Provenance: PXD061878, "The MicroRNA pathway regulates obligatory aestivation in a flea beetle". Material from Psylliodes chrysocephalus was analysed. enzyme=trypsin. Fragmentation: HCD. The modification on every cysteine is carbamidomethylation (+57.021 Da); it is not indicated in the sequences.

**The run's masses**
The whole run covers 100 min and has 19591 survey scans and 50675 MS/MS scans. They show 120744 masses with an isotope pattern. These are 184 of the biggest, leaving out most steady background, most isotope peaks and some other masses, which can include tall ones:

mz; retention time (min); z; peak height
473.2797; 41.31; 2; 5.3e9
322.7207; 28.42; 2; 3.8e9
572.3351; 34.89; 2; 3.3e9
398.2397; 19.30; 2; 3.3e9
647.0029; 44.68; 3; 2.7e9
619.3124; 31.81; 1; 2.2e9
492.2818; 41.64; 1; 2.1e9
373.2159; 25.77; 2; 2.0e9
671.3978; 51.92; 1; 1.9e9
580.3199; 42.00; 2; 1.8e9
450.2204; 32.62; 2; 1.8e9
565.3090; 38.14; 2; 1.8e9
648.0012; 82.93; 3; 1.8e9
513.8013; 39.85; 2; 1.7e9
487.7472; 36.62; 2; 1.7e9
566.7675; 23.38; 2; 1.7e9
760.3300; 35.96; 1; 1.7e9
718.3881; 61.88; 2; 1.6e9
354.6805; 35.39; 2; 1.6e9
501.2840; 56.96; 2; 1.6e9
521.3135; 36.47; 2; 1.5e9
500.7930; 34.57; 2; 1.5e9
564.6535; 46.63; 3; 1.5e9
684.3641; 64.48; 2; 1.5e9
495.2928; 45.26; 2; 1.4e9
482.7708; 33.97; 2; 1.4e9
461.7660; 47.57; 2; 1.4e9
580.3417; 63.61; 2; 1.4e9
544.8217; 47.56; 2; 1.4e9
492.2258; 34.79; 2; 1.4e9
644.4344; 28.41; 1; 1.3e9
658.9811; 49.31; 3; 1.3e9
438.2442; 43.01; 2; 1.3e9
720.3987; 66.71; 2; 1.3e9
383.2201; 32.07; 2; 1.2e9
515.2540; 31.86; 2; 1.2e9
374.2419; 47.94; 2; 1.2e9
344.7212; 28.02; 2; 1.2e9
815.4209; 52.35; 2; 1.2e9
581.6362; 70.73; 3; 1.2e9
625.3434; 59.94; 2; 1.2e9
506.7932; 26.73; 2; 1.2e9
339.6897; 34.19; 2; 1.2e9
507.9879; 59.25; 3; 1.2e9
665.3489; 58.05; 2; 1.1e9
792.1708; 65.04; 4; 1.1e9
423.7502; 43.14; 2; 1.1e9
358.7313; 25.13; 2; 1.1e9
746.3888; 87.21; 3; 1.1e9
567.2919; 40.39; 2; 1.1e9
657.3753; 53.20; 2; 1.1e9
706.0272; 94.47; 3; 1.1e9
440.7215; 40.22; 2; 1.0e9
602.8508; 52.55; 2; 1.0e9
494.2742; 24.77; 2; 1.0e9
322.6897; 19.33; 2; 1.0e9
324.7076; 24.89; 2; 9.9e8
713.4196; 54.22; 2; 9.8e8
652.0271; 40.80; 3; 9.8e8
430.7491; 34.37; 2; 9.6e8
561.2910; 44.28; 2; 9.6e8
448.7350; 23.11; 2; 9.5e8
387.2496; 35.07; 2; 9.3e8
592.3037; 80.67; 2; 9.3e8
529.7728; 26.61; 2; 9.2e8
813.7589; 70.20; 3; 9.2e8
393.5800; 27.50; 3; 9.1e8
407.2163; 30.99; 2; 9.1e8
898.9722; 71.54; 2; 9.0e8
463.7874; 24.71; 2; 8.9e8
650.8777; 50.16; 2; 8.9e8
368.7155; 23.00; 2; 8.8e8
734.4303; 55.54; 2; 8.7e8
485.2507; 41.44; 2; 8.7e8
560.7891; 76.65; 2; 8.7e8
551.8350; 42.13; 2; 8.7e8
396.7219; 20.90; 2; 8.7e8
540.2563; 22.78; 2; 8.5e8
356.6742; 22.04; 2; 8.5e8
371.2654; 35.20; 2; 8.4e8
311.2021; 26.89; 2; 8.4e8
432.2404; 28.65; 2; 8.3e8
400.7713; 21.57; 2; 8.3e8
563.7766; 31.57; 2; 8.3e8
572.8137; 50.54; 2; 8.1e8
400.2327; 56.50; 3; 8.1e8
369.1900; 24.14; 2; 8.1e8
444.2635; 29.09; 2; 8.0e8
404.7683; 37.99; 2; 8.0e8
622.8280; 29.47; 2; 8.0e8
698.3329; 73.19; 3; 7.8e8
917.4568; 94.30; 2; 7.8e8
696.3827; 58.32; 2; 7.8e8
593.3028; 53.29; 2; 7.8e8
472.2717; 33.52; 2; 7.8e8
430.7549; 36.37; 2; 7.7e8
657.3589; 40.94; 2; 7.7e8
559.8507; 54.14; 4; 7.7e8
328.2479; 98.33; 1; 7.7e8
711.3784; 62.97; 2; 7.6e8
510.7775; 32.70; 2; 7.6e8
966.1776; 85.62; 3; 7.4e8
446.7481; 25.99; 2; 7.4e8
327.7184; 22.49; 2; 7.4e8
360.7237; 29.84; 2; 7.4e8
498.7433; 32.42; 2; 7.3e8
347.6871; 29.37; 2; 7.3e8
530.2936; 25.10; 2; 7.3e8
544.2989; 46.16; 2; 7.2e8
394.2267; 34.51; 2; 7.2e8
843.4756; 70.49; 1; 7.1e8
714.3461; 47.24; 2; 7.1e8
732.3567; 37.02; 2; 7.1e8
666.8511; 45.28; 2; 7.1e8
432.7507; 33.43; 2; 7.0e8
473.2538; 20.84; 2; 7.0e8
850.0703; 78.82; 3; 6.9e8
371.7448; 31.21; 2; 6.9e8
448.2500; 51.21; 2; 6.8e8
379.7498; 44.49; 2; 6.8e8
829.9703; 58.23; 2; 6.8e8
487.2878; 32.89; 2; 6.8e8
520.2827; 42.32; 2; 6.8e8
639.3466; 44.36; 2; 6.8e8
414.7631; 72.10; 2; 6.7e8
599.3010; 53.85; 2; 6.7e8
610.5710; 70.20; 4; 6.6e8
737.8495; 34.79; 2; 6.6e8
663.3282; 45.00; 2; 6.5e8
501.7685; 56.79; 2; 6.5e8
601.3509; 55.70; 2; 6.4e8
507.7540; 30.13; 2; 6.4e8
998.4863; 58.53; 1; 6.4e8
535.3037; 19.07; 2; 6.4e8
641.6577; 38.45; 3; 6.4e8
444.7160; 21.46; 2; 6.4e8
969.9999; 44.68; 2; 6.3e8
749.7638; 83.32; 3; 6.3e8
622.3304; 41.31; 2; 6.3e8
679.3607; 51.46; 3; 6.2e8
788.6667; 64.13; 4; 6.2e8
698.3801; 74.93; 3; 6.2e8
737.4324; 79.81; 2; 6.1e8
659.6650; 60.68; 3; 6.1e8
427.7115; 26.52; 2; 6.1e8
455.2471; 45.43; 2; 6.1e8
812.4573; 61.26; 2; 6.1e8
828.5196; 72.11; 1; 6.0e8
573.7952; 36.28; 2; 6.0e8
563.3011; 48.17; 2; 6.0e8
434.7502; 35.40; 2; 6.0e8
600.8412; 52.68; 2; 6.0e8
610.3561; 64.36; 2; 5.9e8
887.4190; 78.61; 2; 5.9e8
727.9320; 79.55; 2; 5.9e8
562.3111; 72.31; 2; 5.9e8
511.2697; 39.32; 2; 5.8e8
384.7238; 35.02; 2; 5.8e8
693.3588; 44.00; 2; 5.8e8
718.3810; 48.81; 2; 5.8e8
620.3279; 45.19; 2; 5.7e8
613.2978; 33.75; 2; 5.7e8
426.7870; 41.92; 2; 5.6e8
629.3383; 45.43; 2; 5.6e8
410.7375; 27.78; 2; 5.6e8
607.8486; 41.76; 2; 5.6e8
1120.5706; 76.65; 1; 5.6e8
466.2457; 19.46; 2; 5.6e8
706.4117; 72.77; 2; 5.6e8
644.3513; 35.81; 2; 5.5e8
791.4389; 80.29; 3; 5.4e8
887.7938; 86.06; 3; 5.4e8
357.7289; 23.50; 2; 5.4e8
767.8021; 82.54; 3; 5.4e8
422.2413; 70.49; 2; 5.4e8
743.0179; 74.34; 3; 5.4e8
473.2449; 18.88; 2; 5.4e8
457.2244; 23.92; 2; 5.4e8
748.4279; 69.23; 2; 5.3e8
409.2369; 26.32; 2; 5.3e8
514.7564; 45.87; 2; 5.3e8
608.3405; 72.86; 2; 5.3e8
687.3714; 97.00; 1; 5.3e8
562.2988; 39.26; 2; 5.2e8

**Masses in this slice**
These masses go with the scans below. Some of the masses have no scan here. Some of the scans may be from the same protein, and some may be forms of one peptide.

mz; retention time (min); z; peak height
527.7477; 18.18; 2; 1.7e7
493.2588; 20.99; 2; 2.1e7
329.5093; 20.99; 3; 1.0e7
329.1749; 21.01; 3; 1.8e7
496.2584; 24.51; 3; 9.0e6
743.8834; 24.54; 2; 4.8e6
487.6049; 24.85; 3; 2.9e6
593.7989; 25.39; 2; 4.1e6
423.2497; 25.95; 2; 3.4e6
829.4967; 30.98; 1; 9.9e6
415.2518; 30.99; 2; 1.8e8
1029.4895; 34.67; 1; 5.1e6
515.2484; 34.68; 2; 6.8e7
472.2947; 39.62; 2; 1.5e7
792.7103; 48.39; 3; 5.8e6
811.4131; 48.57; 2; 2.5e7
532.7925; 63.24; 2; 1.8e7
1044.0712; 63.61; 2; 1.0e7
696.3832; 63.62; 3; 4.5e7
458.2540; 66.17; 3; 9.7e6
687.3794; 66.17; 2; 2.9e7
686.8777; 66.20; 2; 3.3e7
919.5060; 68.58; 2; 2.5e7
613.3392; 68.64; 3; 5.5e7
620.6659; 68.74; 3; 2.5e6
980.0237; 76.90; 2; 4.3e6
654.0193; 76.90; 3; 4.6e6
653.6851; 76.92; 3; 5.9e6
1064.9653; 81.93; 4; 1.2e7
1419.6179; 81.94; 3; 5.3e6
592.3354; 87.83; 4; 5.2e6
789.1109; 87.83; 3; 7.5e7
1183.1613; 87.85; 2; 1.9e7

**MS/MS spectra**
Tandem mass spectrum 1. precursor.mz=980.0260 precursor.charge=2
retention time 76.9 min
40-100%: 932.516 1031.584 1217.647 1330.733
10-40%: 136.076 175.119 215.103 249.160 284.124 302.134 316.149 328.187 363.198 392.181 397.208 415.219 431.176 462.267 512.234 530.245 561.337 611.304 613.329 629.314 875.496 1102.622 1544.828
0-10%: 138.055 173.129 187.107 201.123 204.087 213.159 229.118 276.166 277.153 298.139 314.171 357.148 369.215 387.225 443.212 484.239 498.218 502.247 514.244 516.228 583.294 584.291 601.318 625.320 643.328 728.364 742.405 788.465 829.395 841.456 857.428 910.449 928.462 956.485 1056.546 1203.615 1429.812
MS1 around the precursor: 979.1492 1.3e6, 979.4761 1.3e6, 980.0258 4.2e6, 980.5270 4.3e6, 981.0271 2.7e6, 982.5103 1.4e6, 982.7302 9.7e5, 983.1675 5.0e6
Fragment ions: 173.129 [int(SI-28)], 175.119 [y_1], 187.107 [a_2], 201.123 [int(SI)], 213.159 [int(VL)], 215.103 [b_2], 229.118 [int(ID)], 276.166 [y_2], 284.124 [b_3-18], 298.139 [int(DSI-18)], 302.134 [b_3], 316.149 [int(DSI)], 328.187 [int(IDV)], 363.198 [y_3], 387.225 [a_4], 397.208 [b_4-18], 415.219 [b_4], 431.176 [int(DSID)], 443.212 [int(DVLD)], 462.267 [y_4], 502.247 [a_5], 512.234 [b_5-18], 530.245 [b_5], 561.337 [y_5], 601.318 [a_6], 611.304 [b_6-18], 629.314 [b_6], 742.405 [b_7], 788.465 [y_7], 857.428 [b_8], 875.496 [y_8], 910.449 [b_9-18], 928.462 [b_9], 932.516 [y_9], 1031.584 [y_10], 1102.622 [y_11], 1217.647 [y_12], 1330.733 [y_13], 1429.812 [y_14], 1544.828 [y_15]
Proposed sequence: VDSIDVLDAVGSNIVVSTR [99%]
Source protein: NADH-ubiquinone oxidoreductase 75 kDa subunit, mitochondrial (PSYICH_LOCUS8781, A0A9P0D0V9)

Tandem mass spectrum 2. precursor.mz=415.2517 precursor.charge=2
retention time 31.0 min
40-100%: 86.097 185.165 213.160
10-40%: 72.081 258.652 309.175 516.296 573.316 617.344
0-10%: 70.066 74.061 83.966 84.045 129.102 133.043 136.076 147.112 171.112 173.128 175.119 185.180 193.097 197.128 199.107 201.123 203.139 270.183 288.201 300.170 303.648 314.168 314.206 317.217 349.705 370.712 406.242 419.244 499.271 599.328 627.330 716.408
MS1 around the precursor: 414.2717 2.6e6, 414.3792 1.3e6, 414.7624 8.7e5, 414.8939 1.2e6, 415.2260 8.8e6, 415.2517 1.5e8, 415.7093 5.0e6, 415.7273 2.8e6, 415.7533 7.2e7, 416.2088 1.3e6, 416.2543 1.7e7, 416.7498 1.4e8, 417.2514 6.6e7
Fragment ions: 70.066 [imm. P], 72.081 [imm. V], 74.061 [imm. T], 86.097 [imm. L/I], 171.112 [int(TP-28)], 173.128 [int(VT-28)], 175.119 [y_1], 185.165 [a_2], 199.107 [int(TP)], 201.123 [int(VT)], 213.160 [b_2], 258.652 [y_4^2+], 288.201 [y_2], 300.170 [y_5-18^2+], 309.175 [y_5^2+], 314.206 [b_3], 349.705 [y_6-18^2+], 406.242 [p-18^2+], 419.244 [y_3], 499.271 [y_4-17], 516.296 [y_4], 599.328 [y_5-18], 617.344 [y_5], 716.408 [y_6]
Proposed sequence: LVTPMLR [99%]
Source protein: NADH-ubiquinone oxidoreductase 75 kDa subunit, mitochondrial (PSYICH_LOCUS8781, A0A9P0D0V9)

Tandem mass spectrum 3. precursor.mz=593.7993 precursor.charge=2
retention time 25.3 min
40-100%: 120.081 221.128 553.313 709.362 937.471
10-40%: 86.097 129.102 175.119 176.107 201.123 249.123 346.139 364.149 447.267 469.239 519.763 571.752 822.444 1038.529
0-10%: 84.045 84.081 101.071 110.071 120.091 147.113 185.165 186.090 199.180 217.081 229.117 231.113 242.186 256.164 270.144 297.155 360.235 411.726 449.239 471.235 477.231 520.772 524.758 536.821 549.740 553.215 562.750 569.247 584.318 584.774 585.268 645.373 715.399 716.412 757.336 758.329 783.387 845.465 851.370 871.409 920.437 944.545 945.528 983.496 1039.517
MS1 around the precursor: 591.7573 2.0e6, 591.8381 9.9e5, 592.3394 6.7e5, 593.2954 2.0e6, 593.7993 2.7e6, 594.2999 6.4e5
Fragment ions: 84.081 [imm. K-17], 86.097 [imm. L/I], 120.081 [imm. F], 175.119 [y_1], 201.123 [int(DI-28)], 217.081 [int(TD)], 221.128 [a_2], 229.117 [int(DI)], 231.113 [b_2-18], 249.123 [b_2], 346.139 [b_3-18], 360.235 [y_3], 364.149 [b_3], 411.726 [y_7^2+], 447.267 [y_4], 449.239 [a_4], 469.239 [y_8^2+], 477.231 [b_4], 519.763 [y_9^2+], 709.362 [y_6], 822.444 [y_7], 920.437 [y_8-17], 937.471 [y_8]
Proposed sequence: FTDIDFSGKR at M+1 [99%]
Source protein: NADH-ubiquinone oxidoreductase 75 kDa subunit, mitochondrial (PSYICH_LOCUS8781, A0A9P0D0V9)

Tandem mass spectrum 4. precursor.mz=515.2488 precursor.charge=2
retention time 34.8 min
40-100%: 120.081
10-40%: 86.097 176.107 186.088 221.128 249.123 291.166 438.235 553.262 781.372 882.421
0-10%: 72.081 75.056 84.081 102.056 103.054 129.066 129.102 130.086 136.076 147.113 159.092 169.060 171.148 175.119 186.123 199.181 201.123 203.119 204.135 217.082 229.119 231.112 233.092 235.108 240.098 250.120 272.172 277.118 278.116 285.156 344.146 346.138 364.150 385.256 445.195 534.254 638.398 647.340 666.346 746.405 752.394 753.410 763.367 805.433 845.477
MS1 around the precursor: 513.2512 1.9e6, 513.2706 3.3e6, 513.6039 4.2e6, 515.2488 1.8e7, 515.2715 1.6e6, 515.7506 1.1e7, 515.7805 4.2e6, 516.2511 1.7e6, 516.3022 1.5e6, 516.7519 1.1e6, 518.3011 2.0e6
Fragment ions: 84.081 [imm. K-17], 86.097 [imm. L/I], 120.081 [imm. F], 129.102 [y_1-18], 130.086 [y_1-17], 147.113 [y_1], 186.123 [y_2-18], 201.123 [int(DI-28)], 204.135 [y_2], 217.082 [int(TD)], 221.128 [a_2], 229.119 [int(DI)], 231.112 [b_2-18], 235.108 [int(FS)], 249.123 [b_2], 291.166 [y_3], 344.146 [int(DID)], 346.138 [b_3-18], 364.150 [b_3], 438.235 [y_4], 445.195 [int(TDID)], 553.262 [y_5], 666.346 [y_6], 763.367 [y_7-18], 781.372 [y_7], 882.421 [y_8]
Proposed sequence: FTDIDFSGK [99%]
Source protein: NADH-ubiquinone oxidoreductase 75 kDa subunit, mitochondrial (PSYICH_LOCUS8781, A0A9P0D0V9)

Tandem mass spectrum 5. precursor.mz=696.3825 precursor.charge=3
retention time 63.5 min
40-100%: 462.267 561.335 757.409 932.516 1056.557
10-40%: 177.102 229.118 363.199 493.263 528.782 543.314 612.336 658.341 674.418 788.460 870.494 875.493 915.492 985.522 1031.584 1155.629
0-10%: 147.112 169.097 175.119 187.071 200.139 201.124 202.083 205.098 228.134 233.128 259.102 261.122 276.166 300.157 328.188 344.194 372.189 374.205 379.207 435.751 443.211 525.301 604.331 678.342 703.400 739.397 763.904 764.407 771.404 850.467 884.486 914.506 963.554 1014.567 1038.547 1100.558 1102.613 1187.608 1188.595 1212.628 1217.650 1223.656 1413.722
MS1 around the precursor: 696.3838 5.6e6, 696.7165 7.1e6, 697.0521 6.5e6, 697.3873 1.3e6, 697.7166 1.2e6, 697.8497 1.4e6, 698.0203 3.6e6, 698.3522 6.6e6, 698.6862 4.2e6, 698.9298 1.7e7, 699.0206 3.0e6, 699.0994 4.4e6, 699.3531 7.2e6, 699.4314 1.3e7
Against scan 1, the neutral mass is about 128.09 Da heavier. The peaks in common include that scan's y_4, y_5, y_7, y_8, y_9, y_10, y_11 and y_12. Moved by the same mass: scan 1's b_4 to 543.314 (b_5 here), b_5 to 658.341 (b_6 here), b_6 to 757.409 (b_7 here), b_7 to 870.494 (b_8 here), b_8 to 985.522 (b_9 here).
Fragment ions: 175.119 [y_1], 187.071 [int(DA)], 200.139 [int(NI-28)], 201.124 [int(SI)], 202.083 [int(SN)], 228.134 [int(NI)], 229.118 [int(ID)], 259.102 [int(GSN)], 276.166 [y_2], 300.157 [int(LDA)], 328.188 [int(IDV)], 363.199 [y_3], 372.189 [int(GSNI)], 379.207 [b_7^2+], 435.751 [b_8^2+], 443.211 [int(DVLD)], 462.267 [y_4], 493.263 [b_9^2+], 525.301 [b_5-18], 528.782 [b_10^2+], 543.314 [b_5], 561.335 [y_5], 658.341 [b_6], 674.418 [y_6], 739.397 [b_7-18], 757.409 [b_7], 763.904 [b_15^2+], 764.407 [y_15-17^2+], 788.460 [y_7], 870.494 [b_8], 875.493 [y_8], 914.506 [y_9-18], 915.492 [y_9-17], 932.516 [y_9], 985.522 [b_9], 1014.567 [y_10-17], 1031.584 [y_10], 1038.547 [b_10-18], 1056.557 [b_10], 1102.613 [y_11], 1155.629 [b_11], 1217.650 [y_12], 1413.722 [b_14]
Proposed sequence: KVDSIDVLDAVGSNIVVSTR [99%]
Source protein: NADH-ubiquinone oxidoreductase 75 kDa subunit, mitochondrial (PSYICH_LOCUS8781, A0A9P0D0V9)

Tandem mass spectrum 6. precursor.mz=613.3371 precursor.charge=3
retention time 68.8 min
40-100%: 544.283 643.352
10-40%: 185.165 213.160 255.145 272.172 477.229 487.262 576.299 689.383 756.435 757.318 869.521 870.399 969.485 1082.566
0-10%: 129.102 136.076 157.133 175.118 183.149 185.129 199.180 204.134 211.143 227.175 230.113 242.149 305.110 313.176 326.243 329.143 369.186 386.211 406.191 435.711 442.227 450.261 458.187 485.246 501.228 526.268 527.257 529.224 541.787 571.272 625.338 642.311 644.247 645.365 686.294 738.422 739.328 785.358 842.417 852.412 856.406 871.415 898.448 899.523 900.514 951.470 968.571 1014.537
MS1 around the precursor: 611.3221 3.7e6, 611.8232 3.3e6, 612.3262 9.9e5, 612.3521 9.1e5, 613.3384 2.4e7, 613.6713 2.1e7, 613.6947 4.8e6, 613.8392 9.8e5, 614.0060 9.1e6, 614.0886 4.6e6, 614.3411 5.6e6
Fragment ions: 157.133 [a_2], 175.118 [y_1], 185.129 [b_2], 185.165 [int(LV-28)], 199.180 [int(LL-28)], 213.160 [int(LV)], 227.175 [int(LL)], 242.149 [b_3], 255.145 [y_2-17], 272.172 [y_2], 313.176 [y_6-18^2+], 326.243 [int(LVL)], 329.143 [int(AGAE)], 369.186 [y_3-17], 386.211 [y_3], 442.227 [b_5], 487.262 [y_4], 526.268 [y_5-18], 527.257 [y_5-17], 544.283 [y_5], 571.272 [b_6], 625.338 [y_6-18], 642.311 [b_7], 643.352 [y_6], 738.422 [y_7-18], 739.328 [b_8-18], 756.435 [y_7], 852.412 [b_9-18], 869.521 [y_8], 951.470 [b_10-18], 969.485 [b_10], 1082.566 [b_11]
Proposed sequence: IAGAEEADLVLLVGTNPR [99%]
Source protein: NADH-ubiquinone oxidoreductase 75 kDa subunit, mitochondrial (PSYICH_LOCUS8781, A0A9P0D0V9)

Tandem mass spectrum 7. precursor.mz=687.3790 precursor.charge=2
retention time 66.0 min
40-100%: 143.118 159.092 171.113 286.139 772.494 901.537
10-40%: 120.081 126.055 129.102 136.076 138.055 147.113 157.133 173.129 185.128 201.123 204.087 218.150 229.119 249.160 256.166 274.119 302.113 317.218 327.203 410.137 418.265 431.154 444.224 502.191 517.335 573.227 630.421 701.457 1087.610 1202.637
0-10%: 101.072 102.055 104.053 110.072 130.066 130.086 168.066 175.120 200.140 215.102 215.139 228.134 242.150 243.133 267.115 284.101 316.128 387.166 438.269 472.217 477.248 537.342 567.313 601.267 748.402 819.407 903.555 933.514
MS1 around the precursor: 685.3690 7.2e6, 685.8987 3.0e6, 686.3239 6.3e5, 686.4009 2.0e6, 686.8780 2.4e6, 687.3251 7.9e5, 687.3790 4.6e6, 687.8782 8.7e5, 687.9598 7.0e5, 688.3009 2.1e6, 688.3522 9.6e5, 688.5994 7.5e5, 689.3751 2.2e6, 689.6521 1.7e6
Fragment ions: 102.055 [imm. E], 129.102 [y_1-18], 130.086 [y_1-17], 143.118 [a_2], 147.113 [y_1], 157.133 [int(AL-28)], 159.092 [imm. W], 171.113 [b_2], 185.128 [int(AL)], 200.140 [y_2-18], 201.123 [y_2-17], 215.102 [int(VD)], 218.150 [y_2], 256.166 [int(AAL)], 274.119 [int(DW-28)], 286.139 [b_3], 302.113 [int(DW)], 316.128 [int(WE)], 317.218 [y_3], 387.166 [int(WEA)], 418.265 [y_4], 431.154 [int(DWE)], 444.224 [a_4], 472.217 [b_4], 502.191 [int(DWEA)], 517.335 [y_5], 601.267 [b_5], 630.421 [y_6], 701.457 [y_7], 772.494 [y_8], 901.537 [y_9], 1087.610 [y_10], 1202.637 [y_11]
Proposed sequence: AVDWEAALVTVAK at M+1 [99%]
Source protein: NADH-ubiquinone oxidoreductase 75 kDa subunit, mitochondrial (PSYICH_LOCUS8781, A0A9P0D0V9)

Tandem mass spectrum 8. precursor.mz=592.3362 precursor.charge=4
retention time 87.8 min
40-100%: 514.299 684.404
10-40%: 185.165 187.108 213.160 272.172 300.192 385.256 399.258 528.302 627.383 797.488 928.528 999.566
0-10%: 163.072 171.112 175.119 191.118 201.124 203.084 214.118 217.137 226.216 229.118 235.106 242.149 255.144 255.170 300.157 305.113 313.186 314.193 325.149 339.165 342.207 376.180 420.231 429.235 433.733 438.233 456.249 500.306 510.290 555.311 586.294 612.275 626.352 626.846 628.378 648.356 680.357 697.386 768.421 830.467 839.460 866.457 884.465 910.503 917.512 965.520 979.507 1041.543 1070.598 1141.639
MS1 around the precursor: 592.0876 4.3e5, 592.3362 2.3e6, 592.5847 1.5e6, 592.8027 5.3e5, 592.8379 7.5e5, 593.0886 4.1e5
Fragment ions: 171.112 [int(IG)], 175.119 [y_1], 185.165 [int(VL-28)], 187.108 [b_2], 201.124 [int(TV)], 203.084 [int(AM)], 213.160 [int(VL)], 214.118 [int(AAA)], 229.118 [int(VE)], 242.149 [int(LQ)], 255.144 [y_2-17], 272.172 [y_2], 300.157 [int(GIE)], 300.192 [b_3], 313.186 [int(LQA)], 314.193 [y_5^2+], 385.256 [y_3], 399.258 [b_4], 456.249 [int(PGTTV)], 500.306 [a_5], 510.290 [b_5-18], 514.299 [y_4], 528.302 [b_5], 626.352 [y_12-18^2+], 626.846 [y_12-17^2+], 627.383 [y_5], 684.404 [y_6], 797.488 [y_7], 866.457 [b_9-18], 884.465 [b_9], 928.528 [y_8], 999.566 [y_9], 1070.598 [y_10], 1141.639 [y_11]
Proposed sequence: SVLVEPGTTVLQAAAMIGIEIPR at M+1 [99%]
Source protein: NADH-ubiquinone oxidoreductase 75 kDa subunit, mitochondrial (PSYICH_LOCUS8781, A0A9P0D0V9)

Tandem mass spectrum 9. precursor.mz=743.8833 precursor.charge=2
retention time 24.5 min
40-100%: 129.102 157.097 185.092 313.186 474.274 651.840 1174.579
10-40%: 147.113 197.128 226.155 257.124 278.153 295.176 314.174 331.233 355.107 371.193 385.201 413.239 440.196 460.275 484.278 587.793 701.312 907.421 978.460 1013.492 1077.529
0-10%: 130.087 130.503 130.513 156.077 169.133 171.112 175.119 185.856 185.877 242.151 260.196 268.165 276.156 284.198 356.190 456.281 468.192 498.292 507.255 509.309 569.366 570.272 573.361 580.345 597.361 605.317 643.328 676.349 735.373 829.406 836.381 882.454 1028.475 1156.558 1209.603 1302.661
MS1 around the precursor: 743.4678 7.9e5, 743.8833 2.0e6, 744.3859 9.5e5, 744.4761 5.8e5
Fragment ions: 129.102 [y_1-18], 130.087 [y_1-17], 147.113 [y_1], 157.097 [a_2], 169.133 [int(PV-28)], 171.112 [int(VA)], 185.092 [b_2], 197.128 [int(PV)], 226.155 [int(PK)], 242.151 [int(VAA)], 268.165 [int(PVA)], 278.153 [y_2], 295.176 [b_3-18], 313.186 [b_3], 474.274 [y_4], 507.255 [b_10^2+], 509.309 [b_5], 570.272 [int(PVAACA)], 580.345 [b_6], 587.793 [y_11^2+], 605.317 [y_5], 643.328 [y_12-17^2+], 651.840 [y_12^2+], 676.349 [y_6], 735.373 [p-17^2+], 836.381 [y_7], 882.454 [b_9], 907.421 [y_8], 978.460 [y_9], 1013.492 [b_10], 1077.529 [y_10], 1174.579 [y_11], 1209.603 [b_12], 1302.661 [y_12]
Proposed sequence: SPKPVAACAMPVMK [99%]
Source protein: NADH-ubiquinone oxidoreductase 75 kDa subunit, mitochondrial (PSYICH_LOCUS8781, A0A9P0D0V9)

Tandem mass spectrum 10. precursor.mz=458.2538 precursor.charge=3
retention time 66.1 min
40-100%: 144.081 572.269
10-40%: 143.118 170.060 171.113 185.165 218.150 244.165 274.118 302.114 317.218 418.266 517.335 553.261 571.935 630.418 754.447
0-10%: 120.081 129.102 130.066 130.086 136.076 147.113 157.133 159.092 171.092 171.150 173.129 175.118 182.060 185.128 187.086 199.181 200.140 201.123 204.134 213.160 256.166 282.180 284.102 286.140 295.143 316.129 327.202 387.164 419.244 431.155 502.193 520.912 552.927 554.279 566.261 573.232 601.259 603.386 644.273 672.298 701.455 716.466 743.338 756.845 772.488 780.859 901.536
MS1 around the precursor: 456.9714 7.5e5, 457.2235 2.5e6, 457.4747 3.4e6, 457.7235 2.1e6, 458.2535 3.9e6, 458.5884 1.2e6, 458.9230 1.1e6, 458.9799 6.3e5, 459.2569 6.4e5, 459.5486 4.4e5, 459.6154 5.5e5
Fragment ions: 129.102 [y_1-18], 130.086 [y_1-17], 143.118 [a_2], 147.113 [y_1], 159.092 [imm. W], 171.113 [b_2], 200.140 [y_2-18], 201.123 [y_2-17], 218.150 [y_2], 256.166 [int(AAL)], 286.140 [b_3], 317.218 [y_3], 387.164 [int(WEA)], 418.266 [y_4], 431.155 [int(DWE)], 502.193 [int(DWEA)], 517.335 [y_5], 601.259 [b_5], 630.418 [y_6], 672.298 [b_6], 701.455 [y_7], 743.338 [b_7], 772.488 [y_8], 901.536 [y_9]
Proposed sequence: AVDWEAALVTVAK [99%]
Source protein: NADH-ubiquinone oxidoreductase 75 kDa subunit, mitochondrial (PSYICH_LOCUS8781, A0A9P0D0V9)

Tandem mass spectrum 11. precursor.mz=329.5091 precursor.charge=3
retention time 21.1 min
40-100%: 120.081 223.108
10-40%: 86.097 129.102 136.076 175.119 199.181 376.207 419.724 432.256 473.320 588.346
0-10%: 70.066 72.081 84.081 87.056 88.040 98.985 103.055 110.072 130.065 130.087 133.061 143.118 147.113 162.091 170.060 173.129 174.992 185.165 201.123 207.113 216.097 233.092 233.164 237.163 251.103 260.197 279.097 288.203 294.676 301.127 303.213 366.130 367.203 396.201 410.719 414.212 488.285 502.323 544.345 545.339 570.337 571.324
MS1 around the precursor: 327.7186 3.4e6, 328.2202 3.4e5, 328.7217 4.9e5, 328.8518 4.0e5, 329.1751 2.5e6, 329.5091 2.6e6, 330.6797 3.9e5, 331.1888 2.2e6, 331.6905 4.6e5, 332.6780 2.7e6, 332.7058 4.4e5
Fragment ions: 84.081 [imm. K-17], 86.097 [imm. L/I], 88.040 [imm. D], 120.081 [imm. F], 136.076 [imm. Y], 175.119 [y_1], 207.113 [a_2], 223.108 [int(SY-28)], 233.092 [int(SY-18)], 237.163 [y_4^2+], 251.103 [int(SY)], 279.097 [int(YD)], 294.676 [y_5^2+], 303.213 [y_2], 366.130 [int(SYD)], 367.203 [y_6-18^2+], 376.207 [y_6^2+], 410.719 [y_7-18^2+], 419.724 [y_7^2+], 473.320 [y_4], 570.337 [y_5-18], 571.324 [y_5-17], 588.346 [y_5]
Proposed sequence: FSYDGLKR at M+1 [99%]
Source protein: NADH-ubiquinone oxidoreductase 75 kDa subunit, mitochondrial (PSYICH_LOCUS8781, A0A9P0D0V9)

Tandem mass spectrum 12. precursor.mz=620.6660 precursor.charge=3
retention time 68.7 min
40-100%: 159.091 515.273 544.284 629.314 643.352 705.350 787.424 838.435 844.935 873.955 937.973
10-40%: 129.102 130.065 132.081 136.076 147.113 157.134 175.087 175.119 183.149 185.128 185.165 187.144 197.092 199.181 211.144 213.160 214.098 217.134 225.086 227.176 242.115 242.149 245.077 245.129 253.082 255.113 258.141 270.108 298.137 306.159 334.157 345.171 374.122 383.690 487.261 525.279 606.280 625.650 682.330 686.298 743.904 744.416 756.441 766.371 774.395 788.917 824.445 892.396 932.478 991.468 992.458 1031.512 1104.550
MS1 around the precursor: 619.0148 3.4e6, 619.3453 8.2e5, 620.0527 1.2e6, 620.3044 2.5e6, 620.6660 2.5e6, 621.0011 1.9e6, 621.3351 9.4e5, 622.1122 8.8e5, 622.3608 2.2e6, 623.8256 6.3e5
Against scan 6, the neutral mass is about 21.99 Da heavier. Shared peaks include that scan's b_2, b_3, y_1, y_4, y_5, y_6 and y_7. Shifted by that mass: scan 6's b_10 to 991.468, b_11 to 1104.550.
Fragment ions: 157.134 [a_2], 175.119 [y_1], 185.128 [b_2], 242.149 [b_3], 487.261 [y_4], 544.284 [y_5], 643.352 [y_6], 756.441 [y_7], 774.395 [y_14^2+], 838.435 [y_16^2+], 873.955 [y_17^2+], 892.396 [b_9], 991.468 [b_10], 1104.550 [b_11]
Proposed sequence: IAGAEEADLVLLVGTNPR plus a sodium ion in place of a proton (+21.982 Da), site not determined [90%]
Source protein: NADH-ubiquinone oxidoreductase 75 kDa subunit, mitochondrial (PSYICH_LOCUS8781, A0A9P0D0V9)

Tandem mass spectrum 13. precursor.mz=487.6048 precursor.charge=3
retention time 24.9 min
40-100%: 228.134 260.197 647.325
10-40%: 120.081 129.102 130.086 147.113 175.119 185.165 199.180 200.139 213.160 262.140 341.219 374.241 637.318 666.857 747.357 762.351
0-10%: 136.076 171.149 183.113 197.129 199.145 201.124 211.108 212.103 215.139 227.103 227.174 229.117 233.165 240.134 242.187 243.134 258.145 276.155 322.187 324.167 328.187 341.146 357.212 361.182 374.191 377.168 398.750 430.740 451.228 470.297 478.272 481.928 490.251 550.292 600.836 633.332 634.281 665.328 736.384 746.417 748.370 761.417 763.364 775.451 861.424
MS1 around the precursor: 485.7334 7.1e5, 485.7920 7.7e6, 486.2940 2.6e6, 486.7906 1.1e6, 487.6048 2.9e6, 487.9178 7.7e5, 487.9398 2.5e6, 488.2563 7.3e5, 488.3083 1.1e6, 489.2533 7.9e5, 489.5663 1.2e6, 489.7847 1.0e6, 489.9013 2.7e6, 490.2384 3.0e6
Fragment ions: 120.081 [imm. F], 129.102 [y_1-18], 130.086 [y_1-17], 147.113 [y_1], 262.140 [y_2], 377.168 [y_3], 481.928 [p-17^3+], 490.251 [y_4], 637.318 [y_5], 666.857 [y_11^2+], 736.384 [y_6]
Proposed sequence: KPEKIEVFIDDK [98%]
Source protein: NADH-ubiquinone oxidoreductase 75 kDa subunit, mitochondrial (PSYICH_LOCUS8781, A0A9P0D0V9)

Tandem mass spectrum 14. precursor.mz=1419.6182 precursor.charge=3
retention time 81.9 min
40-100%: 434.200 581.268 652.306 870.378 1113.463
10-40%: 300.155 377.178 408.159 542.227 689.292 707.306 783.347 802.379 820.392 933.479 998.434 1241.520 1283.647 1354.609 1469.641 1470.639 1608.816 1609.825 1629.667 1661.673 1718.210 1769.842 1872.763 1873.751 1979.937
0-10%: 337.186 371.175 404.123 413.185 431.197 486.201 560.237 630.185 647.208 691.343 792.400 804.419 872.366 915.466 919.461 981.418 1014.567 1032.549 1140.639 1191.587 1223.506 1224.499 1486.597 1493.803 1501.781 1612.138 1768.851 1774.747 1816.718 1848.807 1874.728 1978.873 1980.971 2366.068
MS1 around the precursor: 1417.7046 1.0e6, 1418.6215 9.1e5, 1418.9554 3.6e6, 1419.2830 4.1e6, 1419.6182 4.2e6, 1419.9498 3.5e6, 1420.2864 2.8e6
Fragment ions: 300.155 [b_3], 371.175 [int(CPI)], 377.178 [y_3], 404.123 [int(GGEC)], 408.159 [int(MEF)], 413.185 [b_4-18], 431.197 [b_4], 434.200 [y_4], 486.201 [int(PLDC)], 542.227 [b_5-18], 560.237 [b_5], 581.268 [y_5], 652.306 [y_6], 689.292 [b_6-18], 707.306 [b_6], 783.347 [y_7], 792.400 [a_7], 802.379 [b_7-18], 820.392 [b_7], 870.378 [y_8], 915.466 [b_8-18], 933.479 [b_8], 981.418 [y_9-17], 998.434 [y_9], 1032.549 [b_9], 1113.463 [y_10], 1223.506 [y_11-18], 1224.499 [y_11-17], 1241.520 [y_11], 1283.647 [b_11], 1354.609 [y_12], 1469.641 [y_13], 1470.639 [y_13 13C], 1486.597 [y_26^2+], 1493.803 [b_13], 1608.816 [b_14], 1609.825 [b_14 13C], 1612.138 [y_28^2+], 1629.667 [y_14], 1661.673 [y_29^2+], 1718.210 [y_30^2+], 1768.851 [b_15], 1769.842 [b_15 13C], 1774.747 [y_31^2+], 1872.763 [y_17], 1873.751 [y_17 13C], 2366.068 [b_20-17]
Proposed sequence: EGIMEFLLVNHPLDCPICDQ[+0.9840]GGECDLQDQSMAFGSDR at M+2 [85%]; another sequence or form [15%]
Source protein: NADH-ubiquinone oxidoreductase 75 kDa subunit, mitochondrial (PSYICH_LOCUS8781, A0A9P0D0V9)

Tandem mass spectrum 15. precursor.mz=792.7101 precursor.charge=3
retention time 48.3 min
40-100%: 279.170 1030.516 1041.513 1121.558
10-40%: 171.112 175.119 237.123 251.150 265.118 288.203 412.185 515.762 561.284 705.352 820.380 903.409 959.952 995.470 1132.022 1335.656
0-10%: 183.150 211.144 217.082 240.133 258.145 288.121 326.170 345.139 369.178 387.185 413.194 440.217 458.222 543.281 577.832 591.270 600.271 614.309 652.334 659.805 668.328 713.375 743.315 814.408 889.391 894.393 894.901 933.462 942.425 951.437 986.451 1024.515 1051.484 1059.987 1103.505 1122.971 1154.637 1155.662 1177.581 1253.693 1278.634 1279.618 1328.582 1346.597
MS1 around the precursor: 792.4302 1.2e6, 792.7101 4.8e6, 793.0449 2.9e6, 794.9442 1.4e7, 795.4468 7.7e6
Fragment ions: 171.112 [b_2], 175.119 [y_1], 183.150 [int(PL-28)], 211.144 [int(PL)], 217.082 [int(SE)], 240.133 [b_3-18], 258.145 [b_3], 288.121 [int(SEA)], 288.203 [y_2], 326.170 [int(PLD)], 345.139 [int(GSEA)], 369.178 [b_4-18], 387.185 [b_4], 440.217 [b_5-18], 458.222 [b_5], 515.762 [y_10^2+], 591.270 [b_11-18^2+], 600.271 [b_11^2+], 705.352 [y_7], 820.380 [y_8], 894.901 [y_16-17^2+], 903.409 [y_16^2+], 933.462 [y_9], 951.437 [y_17-17^2+], 959.952 [y_17^2+], 995.470 [y_18^2+], 1030.516 [y_10], 1051.484 [y_19-17^2+], 1059.987 [y_19^2+], 1103.505 [y_20^2+], 1132.022 [y_21^2+], 1177.581 [y_11], 1278.634 [y_12], 1328.582 [b_12-18], 1346.597 [b_12]
Proposed sequence: LGSEALCTEHTFPLDGSGTDLR [99%]
Source protein: NADH-ubiquinone oxidoreductase 75 kDa subunit, mitochondrial (PSYICH_LOCUS8781, A0A9P0D0V9)

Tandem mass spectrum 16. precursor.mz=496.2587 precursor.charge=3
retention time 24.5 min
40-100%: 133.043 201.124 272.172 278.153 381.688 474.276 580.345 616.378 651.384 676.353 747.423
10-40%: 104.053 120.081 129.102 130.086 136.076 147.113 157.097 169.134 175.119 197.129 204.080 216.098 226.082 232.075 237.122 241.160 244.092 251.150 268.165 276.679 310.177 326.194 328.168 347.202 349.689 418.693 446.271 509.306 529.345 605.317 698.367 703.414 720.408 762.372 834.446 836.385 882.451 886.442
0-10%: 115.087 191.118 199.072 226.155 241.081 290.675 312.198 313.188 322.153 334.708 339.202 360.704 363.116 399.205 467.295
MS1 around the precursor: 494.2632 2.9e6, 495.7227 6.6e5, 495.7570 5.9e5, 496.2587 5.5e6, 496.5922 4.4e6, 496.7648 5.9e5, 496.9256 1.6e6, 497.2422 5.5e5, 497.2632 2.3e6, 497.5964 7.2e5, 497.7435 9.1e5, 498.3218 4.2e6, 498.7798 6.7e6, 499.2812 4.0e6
Same neutral mass as scan 9, in a different charge state and at about the same time. Shared peaks include that scan's b_6, b_9, y_1, y_2, y_4, y_5, y_6 and y_7.
Fragment ions: 104.053 [imm. M], 129.102 [y_1-18], 130.086 [y_1-17], 133.043 [imm. C(cam)], 147.113 [y_1], 157.097 [b_3^2+], 268.165 [int(PVA)], 278.153 [y_2], 290.675 [b_6^2+], 313.188 [b_3], 326.194 [b_7^2+], 328.168 [int(MPV)], 339.202 [int(PVAA)], 363.116 [int(CAM)], 399.205 [int(AMPV)], 418.693 [y_7^2+], 474.276 [y_4], 509.306 [b_5], 580.345 [b_6], 605.317 [y_5], 651.384 [b_7], 676.353 [y_6], 836.385 [y_7], 882.451 [b_9]
Proposed sequence: SPKPVAACAMPVMK [99%]
Source protein: NADH-ubiquinone oxidoreductase 75 kDa subunit, mitochondrial (PSYICH_LOCUS8781, A0A9P0D0V9)
Further peaks fit a co-eluting peptide: GTMSSGALLR, 2+, precursor 496.76. Ions: 175.119 [y_1], 529.345 [y_5], 616.378 [y_6], 703.414 [y_7], 834.446 [y_8]

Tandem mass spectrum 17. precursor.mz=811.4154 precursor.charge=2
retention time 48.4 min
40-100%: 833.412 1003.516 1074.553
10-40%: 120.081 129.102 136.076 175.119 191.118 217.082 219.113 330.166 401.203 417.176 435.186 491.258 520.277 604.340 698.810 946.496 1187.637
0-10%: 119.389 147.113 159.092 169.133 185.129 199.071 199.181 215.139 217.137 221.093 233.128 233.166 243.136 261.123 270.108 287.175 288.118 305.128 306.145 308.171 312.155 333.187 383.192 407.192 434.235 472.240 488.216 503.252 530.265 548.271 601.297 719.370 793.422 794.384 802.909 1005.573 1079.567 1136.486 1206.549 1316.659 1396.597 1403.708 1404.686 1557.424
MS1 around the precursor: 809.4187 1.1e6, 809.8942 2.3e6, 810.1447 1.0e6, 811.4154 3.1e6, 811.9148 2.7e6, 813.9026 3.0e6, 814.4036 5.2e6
Fragment ions: 120.081 [imm. F], 175.119 [y_1], 185.129 [int(IA)], 191.118 [a_2], 199.071 [int(SE-18)], 215.139 [int(EI-28)], 217.082 [int(SE)], 219.113 [b_2], 243.136 [int(EI)], 270.108 [int(ASE-18)], 288.118 [int(ASE)], 306.145 [b_3], 312.155 [int(SEI-18)], 330.166 [int(SEI)], 333.187 [y_3], 401.203 [int(ASEI)], 407.192 [a_4], 417.176 [b_4-18], 434.235 [y_4], 435.186 [b_4], 491.258 [y_5], 520.277 [a_5], 530.265 [b_5-18], 548.271 [b_5], 601.297 [b_6-18], 604.340 [y_6], 719.370 [y_7], 833.412 [y_8], 946.496 [y_9], 1003.516 [y_10], 1074.553 [y_11], 1187.637 [y_12], 1403.708 [y_14]
Proposed sequence: FASEIAGINDLGTTGR [99%]
Source protein: NADH-ubiquinone oxidoreductase 75 kDa subunit, mitochondrial (PSYICH_LOCUS8781, A0A9P0D0V9)

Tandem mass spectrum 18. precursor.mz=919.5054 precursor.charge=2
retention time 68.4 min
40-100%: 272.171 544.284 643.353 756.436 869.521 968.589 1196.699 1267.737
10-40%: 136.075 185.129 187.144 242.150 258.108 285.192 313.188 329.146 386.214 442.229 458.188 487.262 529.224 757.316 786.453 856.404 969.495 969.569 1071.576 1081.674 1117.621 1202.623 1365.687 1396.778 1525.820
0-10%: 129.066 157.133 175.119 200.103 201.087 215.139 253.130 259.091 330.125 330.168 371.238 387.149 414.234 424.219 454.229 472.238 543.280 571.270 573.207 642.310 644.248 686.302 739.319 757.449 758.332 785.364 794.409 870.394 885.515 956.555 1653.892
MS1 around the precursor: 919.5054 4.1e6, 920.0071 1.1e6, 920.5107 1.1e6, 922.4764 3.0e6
The same neutral mass as scan 6, in a different charge state and at about the same time. Shared peaks include that scan's y_1, y_2, y_3, y_4, y_5, y_6, y_7 and y_8.
Fragment ions: 129.066 [int(AG)], 157.133 [a_2], 175.119 [y_1], 185.129 [b_2], 200.103 [int(AGA)], 201.087 [int(AE)], 242.150 [b_3], 258.108 [int(GAE)], 259.091 [int(EE)], 272.171 [y_2], 285.192 [a_4], 313.188 [b_4], 329.146 [int(AGAE)], 386.214 [y_3], 387.149 [int(GAEE)], 414.234 [a_5], 424.219 [b_5-18], 442.229 [b_5], 487.262 [y_4], 543.280 [a_6], 544.284 [y_5], 571.270 [b_6], 642.310 [b_7], 643.353 [y_6], 739.319 [b_8-18], 756.436 [y_7], 869.521 [y_8], 968.589 [y_9], 969.495 [b_10], 1081.674 [y_10], 1196.699 [y_11], 1267.737 [y_12], 1396.778 [y_13], 1525.820 [y_14], 1653.892 [y_16]
Proposed sequence: IAGAEEADLVLLVGTNPR [99%]
Source protein: NADH-ubiquinone oxidoreductase 75 kDa subunit, mitochondrial (PSYICH_LOCUS8781, A0A9P0D0V9)

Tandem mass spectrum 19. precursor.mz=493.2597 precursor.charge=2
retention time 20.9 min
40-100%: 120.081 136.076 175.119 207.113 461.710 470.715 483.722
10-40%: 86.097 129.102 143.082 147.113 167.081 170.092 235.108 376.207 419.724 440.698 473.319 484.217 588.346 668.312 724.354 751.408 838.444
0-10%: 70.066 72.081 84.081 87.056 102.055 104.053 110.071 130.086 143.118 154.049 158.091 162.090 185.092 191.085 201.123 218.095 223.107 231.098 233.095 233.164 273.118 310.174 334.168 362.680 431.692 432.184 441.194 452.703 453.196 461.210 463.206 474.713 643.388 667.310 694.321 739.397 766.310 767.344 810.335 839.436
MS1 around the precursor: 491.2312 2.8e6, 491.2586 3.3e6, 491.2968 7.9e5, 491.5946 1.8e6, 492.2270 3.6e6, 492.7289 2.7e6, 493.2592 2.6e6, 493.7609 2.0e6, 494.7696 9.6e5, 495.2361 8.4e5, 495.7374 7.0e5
Fragment ions: 84.081 [imm. K-17], 86.097 [imm. L/I], 120.081 [imm. F], 136.076 [imm. Y], 158.091 [y_1-17], 175.119 [y_1], 207.113 [a_2], 235.108 [b_2], 376.207 [y_6^2+], 419.724 [y_7^2+], 473.319 [y_4], 588.346 [y_5], 751.408 [y_6], 838.444 [y_7]
Proposed sequence: FSYDGLKR [98%]
Source protein: NADH-ubiquinone oxidoreductase 75 kDa subunit, mitochondrial (PSYICH_LOCUS8781, A0A9P0D0V9)

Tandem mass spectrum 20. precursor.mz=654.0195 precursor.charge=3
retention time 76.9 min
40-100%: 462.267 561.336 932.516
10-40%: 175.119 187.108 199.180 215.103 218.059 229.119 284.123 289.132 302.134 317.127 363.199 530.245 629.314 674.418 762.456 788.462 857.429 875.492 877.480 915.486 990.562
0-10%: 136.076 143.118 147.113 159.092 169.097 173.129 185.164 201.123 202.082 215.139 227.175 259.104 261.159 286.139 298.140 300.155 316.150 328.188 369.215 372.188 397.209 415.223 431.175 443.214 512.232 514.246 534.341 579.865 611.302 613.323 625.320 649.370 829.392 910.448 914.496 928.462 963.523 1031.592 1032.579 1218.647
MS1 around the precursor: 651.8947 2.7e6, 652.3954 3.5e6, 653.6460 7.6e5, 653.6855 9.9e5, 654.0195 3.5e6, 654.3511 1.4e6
Fragment ions: 173.129 [int(SI-28)], 175.119 [y_1], 187.108 [a_2], 201.123 [int(SI)], 202.082 [int(SN)], 215.103 [b_2], 229.119 [int(ID)], 259.104 [int(GSN)], 284.123 [b_3-18], 286.139 [int(DAV)], 298.140 [int(DSI-18)], 300.155 [int(LDA)], 302.134 [b_3], 316.150 [int(DSI)], 328.188 [int(IDV)], 363.199 [y_3], 372.188 [int(GSNI)], 397.209 [b_4-18], 415.223 [b_4], 431.175 [int(DSID)], 443.214 [int(DVLD)], 462.267 [y_4], 512.232 [b_5-18], 530.245 [b_5], 561.336 [y_5], 611.302 [b_6-18], 629.314 [b_6], 674.418 [y_6], 788.462 [y_7], 857.429 [b_8], 875.492 [y_8], 910.448 [b_9-18], 915.486 [y_9-17], 928.462 [b_9], 932.516 [y_9], 1031.592 [y_10]
Proposed sequence: VDSIDVLDAVGSNIVVSTR at M+1 [99%]
Source protein: NADH-ubiquinone oxidoreductase 75 kDa subunit, mitochondrial (PSYICH_LOCUS8781, A0A9P0D0V9)

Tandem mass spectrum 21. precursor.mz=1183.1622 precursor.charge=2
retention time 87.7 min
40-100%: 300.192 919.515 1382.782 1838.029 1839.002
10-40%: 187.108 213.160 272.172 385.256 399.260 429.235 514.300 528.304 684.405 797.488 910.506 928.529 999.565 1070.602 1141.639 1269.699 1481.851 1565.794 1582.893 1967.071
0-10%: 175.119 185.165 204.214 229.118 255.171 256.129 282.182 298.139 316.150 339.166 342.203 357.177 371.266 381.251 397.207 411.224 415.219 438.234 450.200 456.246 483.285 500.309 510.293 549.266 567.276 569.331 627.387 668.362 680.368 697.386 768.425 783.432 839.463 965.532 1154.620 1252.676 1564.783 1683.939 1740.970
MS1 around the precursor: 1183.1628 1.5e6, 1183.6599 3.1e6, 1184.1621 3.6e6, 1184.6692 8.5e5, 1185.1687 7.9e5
Fragment ions: 175.119 [y_1], 185.165 [int(VL-28)], 187.108 [b_2], 213.160 [int(VL)], 229.118 [int(VE)], 256.129 [int(PGT)], 272.172 [y_2], 282.182 [b_3-18], 300.192 [b_3], 342.203 [int(LVE)], 357.177 [int(PGTT)], 371.266 [a_4], 381.251 [b_4-18], 385.256 [y_3], 399.260 [b_4], 456.246 [int(PGTTV)], 500.309 [a_5], 510.293 [b_5-18], 514.300 [y_4], 528.304 [b_5], 569.331 [int(PGTTVL)], 627.387 [y_5], 684.405 [y_6], 783.432 [b_8], 797.488 [y_7], 919.515 [y_18^2+], 928.529 [y_8], 965.532 [b_10-18], 999.565 [y_9], 1070.602 [y_10], 1141.639 [y_11], 1252.676 [y_12-17], 1269.699 [y_12], 1382.782 [y_13], 1481.851 [y_14], 1582.893 [y_15], 1683.939 [y_16], 1740.970 [y_17], 1838.029 [y_18], 1967.071 [y_19]
Proposed sequence: SVLVEPGTTVLQAAAMIGIEIPR [99%]
Source protein: NADH-ubiquinone oxidoreductase 75 kDa subunit, mitochondrial (PSYICH_LOCUS8781, A0A9P0D0V9)

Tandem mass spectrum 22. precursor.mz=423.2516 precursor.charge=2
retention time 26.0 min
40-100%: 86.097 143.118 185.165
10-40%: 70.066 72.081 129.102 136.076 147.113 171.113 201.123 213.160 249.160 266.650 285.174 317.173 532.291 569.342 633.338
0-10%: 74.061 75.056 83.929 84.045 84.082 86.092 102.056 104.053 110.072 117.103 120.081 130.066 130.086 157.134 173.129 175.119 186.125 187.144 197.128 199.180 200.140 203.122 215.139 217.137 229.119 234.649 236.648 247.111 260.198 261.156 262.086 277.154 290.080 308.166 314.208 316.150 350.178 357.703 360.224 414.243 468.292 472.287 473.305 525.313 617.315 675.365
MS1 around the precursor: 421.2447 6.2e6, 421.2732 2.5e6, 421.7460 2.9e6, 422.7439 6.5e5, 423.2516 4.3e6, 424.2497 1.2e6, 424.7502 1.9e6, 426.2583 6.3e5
Fragment ions: 70.066 [imm. P], 72.081 [imm. V], 74.061 [imm. T], 86.097 [imm. L/I], 104.053 [imm. M], 173.129 [int(VT-28)], 175.119 [y_1], 185.165 [a_2], 201.123 [int(VT)], 213.160 [b_2], 234.649 [y_4-64^2+], 266.650 [y_4^2+], 285.174 [y_5-64^2+], 308.166 [y_5-18^2+], 314.208 [b_3], 317.173 [y_5^2+], 357.703 [y_6-18^2+], 414.243 [p-18^2+], 468.292 [y_4-64], 532.291 [y_4], 569.342 [y_5-64], 633.338 [y_5]
Proposed sequence: LVTPM[+15.9949]LR [45%]; another sequence or form [55%]
Source protein: NADH-ubiquinone oxidoreductase 75 kDa subunit, mitochondrial (PSYICH_LOCUS8781, A0A9P0D0V9), if the peptide is right

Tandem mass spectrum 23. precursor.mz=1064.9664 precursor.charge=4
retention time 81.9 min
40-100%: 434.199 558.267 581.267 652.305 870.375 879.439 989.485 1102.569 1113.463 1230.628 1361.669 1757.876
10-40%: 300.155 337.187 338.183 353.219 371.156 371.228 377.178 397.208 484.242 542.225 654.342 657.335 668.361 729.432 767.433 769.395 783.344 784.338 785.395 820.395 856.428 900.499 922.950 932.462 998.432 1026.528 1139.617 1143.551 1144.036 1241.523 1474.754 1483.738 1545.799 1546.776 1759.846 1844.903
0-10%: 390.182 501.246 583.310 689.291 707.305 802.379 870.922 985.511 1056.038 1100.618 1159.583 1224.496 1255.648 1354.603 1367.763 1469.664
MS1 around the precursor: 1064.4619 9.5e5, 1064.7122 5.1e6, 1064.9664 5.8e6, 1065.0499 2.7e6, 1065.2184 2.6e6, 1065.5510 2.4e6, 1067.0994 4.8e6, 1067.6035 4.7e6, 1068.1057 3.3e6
Fragment ions: 300.155 [b_3], 377.178 [y_3], 434.199 [y_4], 542.225 [b_5-18], 581.267 [y_5], 652.305 [y_6], 689.291 [b_6-18], 707.305 [b_6], 783.344 [y_7], 802.379 [b_7-18], 820.395 [b_7], 870.375 [y_8], 998.432 [y_9], 1113.463 [y_10], 1224.496 [y_11-17], 1241.523 [y_11], 1354.603 [y_12]
Proposed sequence: EGIMEFLLVNHPLDCPICDQGGECDLQDQSMAFGSDR at M+3 [85%]; another sequence or form [15%]
Source protein: NADH-ubiquinone oxidoreductase 75 kDa subunit, mitochondrial (PSYICH_LOCUS8781, A0A9P0D0V9)

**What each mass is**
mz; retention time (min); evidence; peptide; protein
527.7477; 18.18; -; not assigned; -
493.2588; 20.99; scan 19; FSYDGLKR; NADH-ubiquinone oxidoreductase 75 kDa subunit, mitochondrial (A0A9P0D0V9)
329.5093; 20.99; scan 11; FSYDGLKR at M+1; NADH-ubiquinone oxidoreductase 75 kDa subunit, mitochondrial (A0A9P0D0V9)
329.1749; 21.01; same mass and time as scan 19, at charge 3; FSYDGLKR; NADH-ubiquinone oxidoreductase 75 kDa subunit, mitochondrial (A0A9P0D0V9)
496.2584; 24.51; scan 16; SPKPVAACAMPVMK; NADH-ubiquinone oxidoreductase 75 kDa subunit, mitochondrial (A0A9P0D0V9)
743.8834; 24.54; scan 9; SPKPVAACAMPVMK; NADH-ubiquinone oxidoreductase 75 kDa subunit, mitochondrial (A0A9P0D0V9)
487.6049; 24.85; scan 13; KPEKIEVFIDDK; NADH-ubiquinone oxidoreductase 75 kDa subunit, mitochondrial (A0A9P0D0V9)
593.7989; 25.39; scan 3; FTDIDFSGKR at M+1; NADH-ubiquinone oxidoreductase 75 kDa subunit, mitochondrial (A0A9P0D0V9)
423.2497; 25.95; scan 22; LVTPM[+15.9949]LR (only a guess); NADH-ubiquinone oxidoreductase 75 kDa subunit, mitochondrial (A0A9P0D0V9), if the peptide is right
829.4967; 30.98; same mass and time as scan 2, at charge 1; LVTPMLR; NADH-ubiquinone oxidoreductase 75 kDa subunit, mitochondrial (A0A9P0D0V9)
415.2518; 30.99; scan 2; LVTPMLR; NADH-ubiquinone oxidoreductase 75 kDa subunit, mitochondrial (A0A9P0D0V9)
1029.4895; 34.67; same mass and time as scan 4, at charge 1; FTDIDFSGK; NADH-ubiquinone oxidoreductase 75 kDa subunit, mitochondrial (A0A9P0D0V9)
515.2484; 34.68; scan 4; FTDIDFSGK; NADH-ubiquinone oxidoreductase 75 kDa subunit, mitochondrial (A0A9P0D0V9)
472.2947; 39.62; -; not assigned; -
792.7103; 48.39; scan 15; LGSEALCTEHTFPLDGSGTDLR; NADH-ubiquinone oxidoreductase 75 kDa subunit, mitochondrial (A0A9P0D0V9)
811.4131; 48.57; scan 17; FASEIAGINDLGTTGR; NADH-ubiquinone oxidoreductase 75 kDa subunit, mitochondrial (A0A9P0D0V9)
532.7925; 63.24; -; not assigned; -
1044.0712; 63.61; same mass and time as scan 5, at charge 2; KVDSIDVLDAVGSNIVVSTR; NADH-ubiquinone oxidoreductase 75 kDa subunit, mitochondrial (A0A9P0D0V9)
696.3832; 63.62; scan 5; KVDSIDVLDAVGSNIVVSTR; NADH-ubiquinone oxidoreductase 75 kDa subunit, mitochondrial (A0A9P0D0V9)
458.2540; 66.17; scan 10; AVDWEAALVTVAK; NADH-ubiquinone oxidoreductase 75 kDa subunit, mitochondrial (A0A9P0D0V9)
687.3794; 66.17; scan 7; AVDWEAALVTVAK at M+1; NADH-ubiquinone oxidoreductase 75 kDa subunit, mitochondrial (A0A9P0D0V9)
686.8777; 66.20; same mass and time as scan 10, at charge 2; AVDWEAALVTVAK; NADH-ubiquinone oxidoreductase 75 kDa subunit, mitochondrial (A0A9P0D0V9)
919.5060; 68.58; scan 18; IAGAEEADLVLLVGTNPR; NADH-ubiquinone oxidoreductase 75 kDa subunit, mitochondrial (A0A9P0D0V9)
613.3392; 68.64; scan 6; IAGAEEADLVLLVGTNPR; NADH-ubiquinone oxidoreductase 75 kDa subunit, mitochondrial (A0A9P0D0V9)
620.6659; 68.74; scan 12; IAGAEEADLVLLVGTNPR with a sodium ion in place of a proton (+21.982 Da); the site is not settled; NADH-ubiquinone oxidoreductase 75 kDa subunit, mitochondrial (A0A9P0D0V9)
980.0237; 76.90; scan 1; VDSIDVLDAVGSNIVVSTR; NADH-ubiquinone oxidoreductase 75 kDa subunit, mitochondrial (A0A9P0D0V9)
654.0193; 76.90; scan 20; VDSIDVLDAVGSNIVVSTR at M+1; NADH-ubiquinone oxidoreductase 75 kDa subunit, mitochondrial (A0A9P0D0V9)
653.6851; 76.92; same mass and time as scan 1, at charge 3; VDSIDVLDAVGSNIVVSTR; NADH-ubiquinone oxidoreductase 75 kDa subunit, mitochondrial (A0A9P0D0V9)
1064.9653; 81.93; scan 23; EGIMEFLLVNHPLDCPICDQGGECDLQDQSMAFGSDR at M+3; NADH-ubiquinone oxidoreductase 75 kDa subunit, mitochondrial (A0A9P0D0V9)
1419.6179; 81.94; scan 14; EGIMEFLLVNHPLDCPICDQ[+0.9840]GGECDLQDQSMAFGSDR at M+2; NADH-ubiquinone oxidoreductase 75 kDa subunit, mitochondrial (A0A9P0D0V9)
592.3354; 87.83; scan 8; SVLVEPGTTVLQAAAMIGIEIPR at M+1; NADH-ubiquinone oxidoreductase 75 kDa subunit, mitochondrial (A0A9P0D0V9)
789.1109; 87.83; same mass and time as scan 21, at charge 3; SVLVEPGTTVLQAAAMIGIEIPR; NADH-ubiquinone oxidoreductase 75 kDa subunit, mitochondrial (A0A9P0D0V9)
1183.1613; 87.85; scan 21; SVLVEPGTTVLQAAAMIGIEIPR; NADH-ubiquinone oxidoreductase 75 kDa subunit, mitochondrial (A0A9P0D0V9)

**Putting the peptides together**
- Scans 1, 2, 3, 4, 5, 6, 7, 8, 9, 10, 11, 12, 13, 14, 15, 16, 17, 18, 19, 20, 21 and 23: 14 peptides of NADH-ubiquinone oxidoreductase 75 kDa subunit, mitochondrial (PSYICH_LOCUS8781, A0A9P0D0V9). These scans cover residues 33-67, 90-103, 119-155, 158-167, 194-209, 256-275, 301-308, 311-317, 325-337, 369-390 and 399-416 of its 729 residues. Scan 22 may belong here too.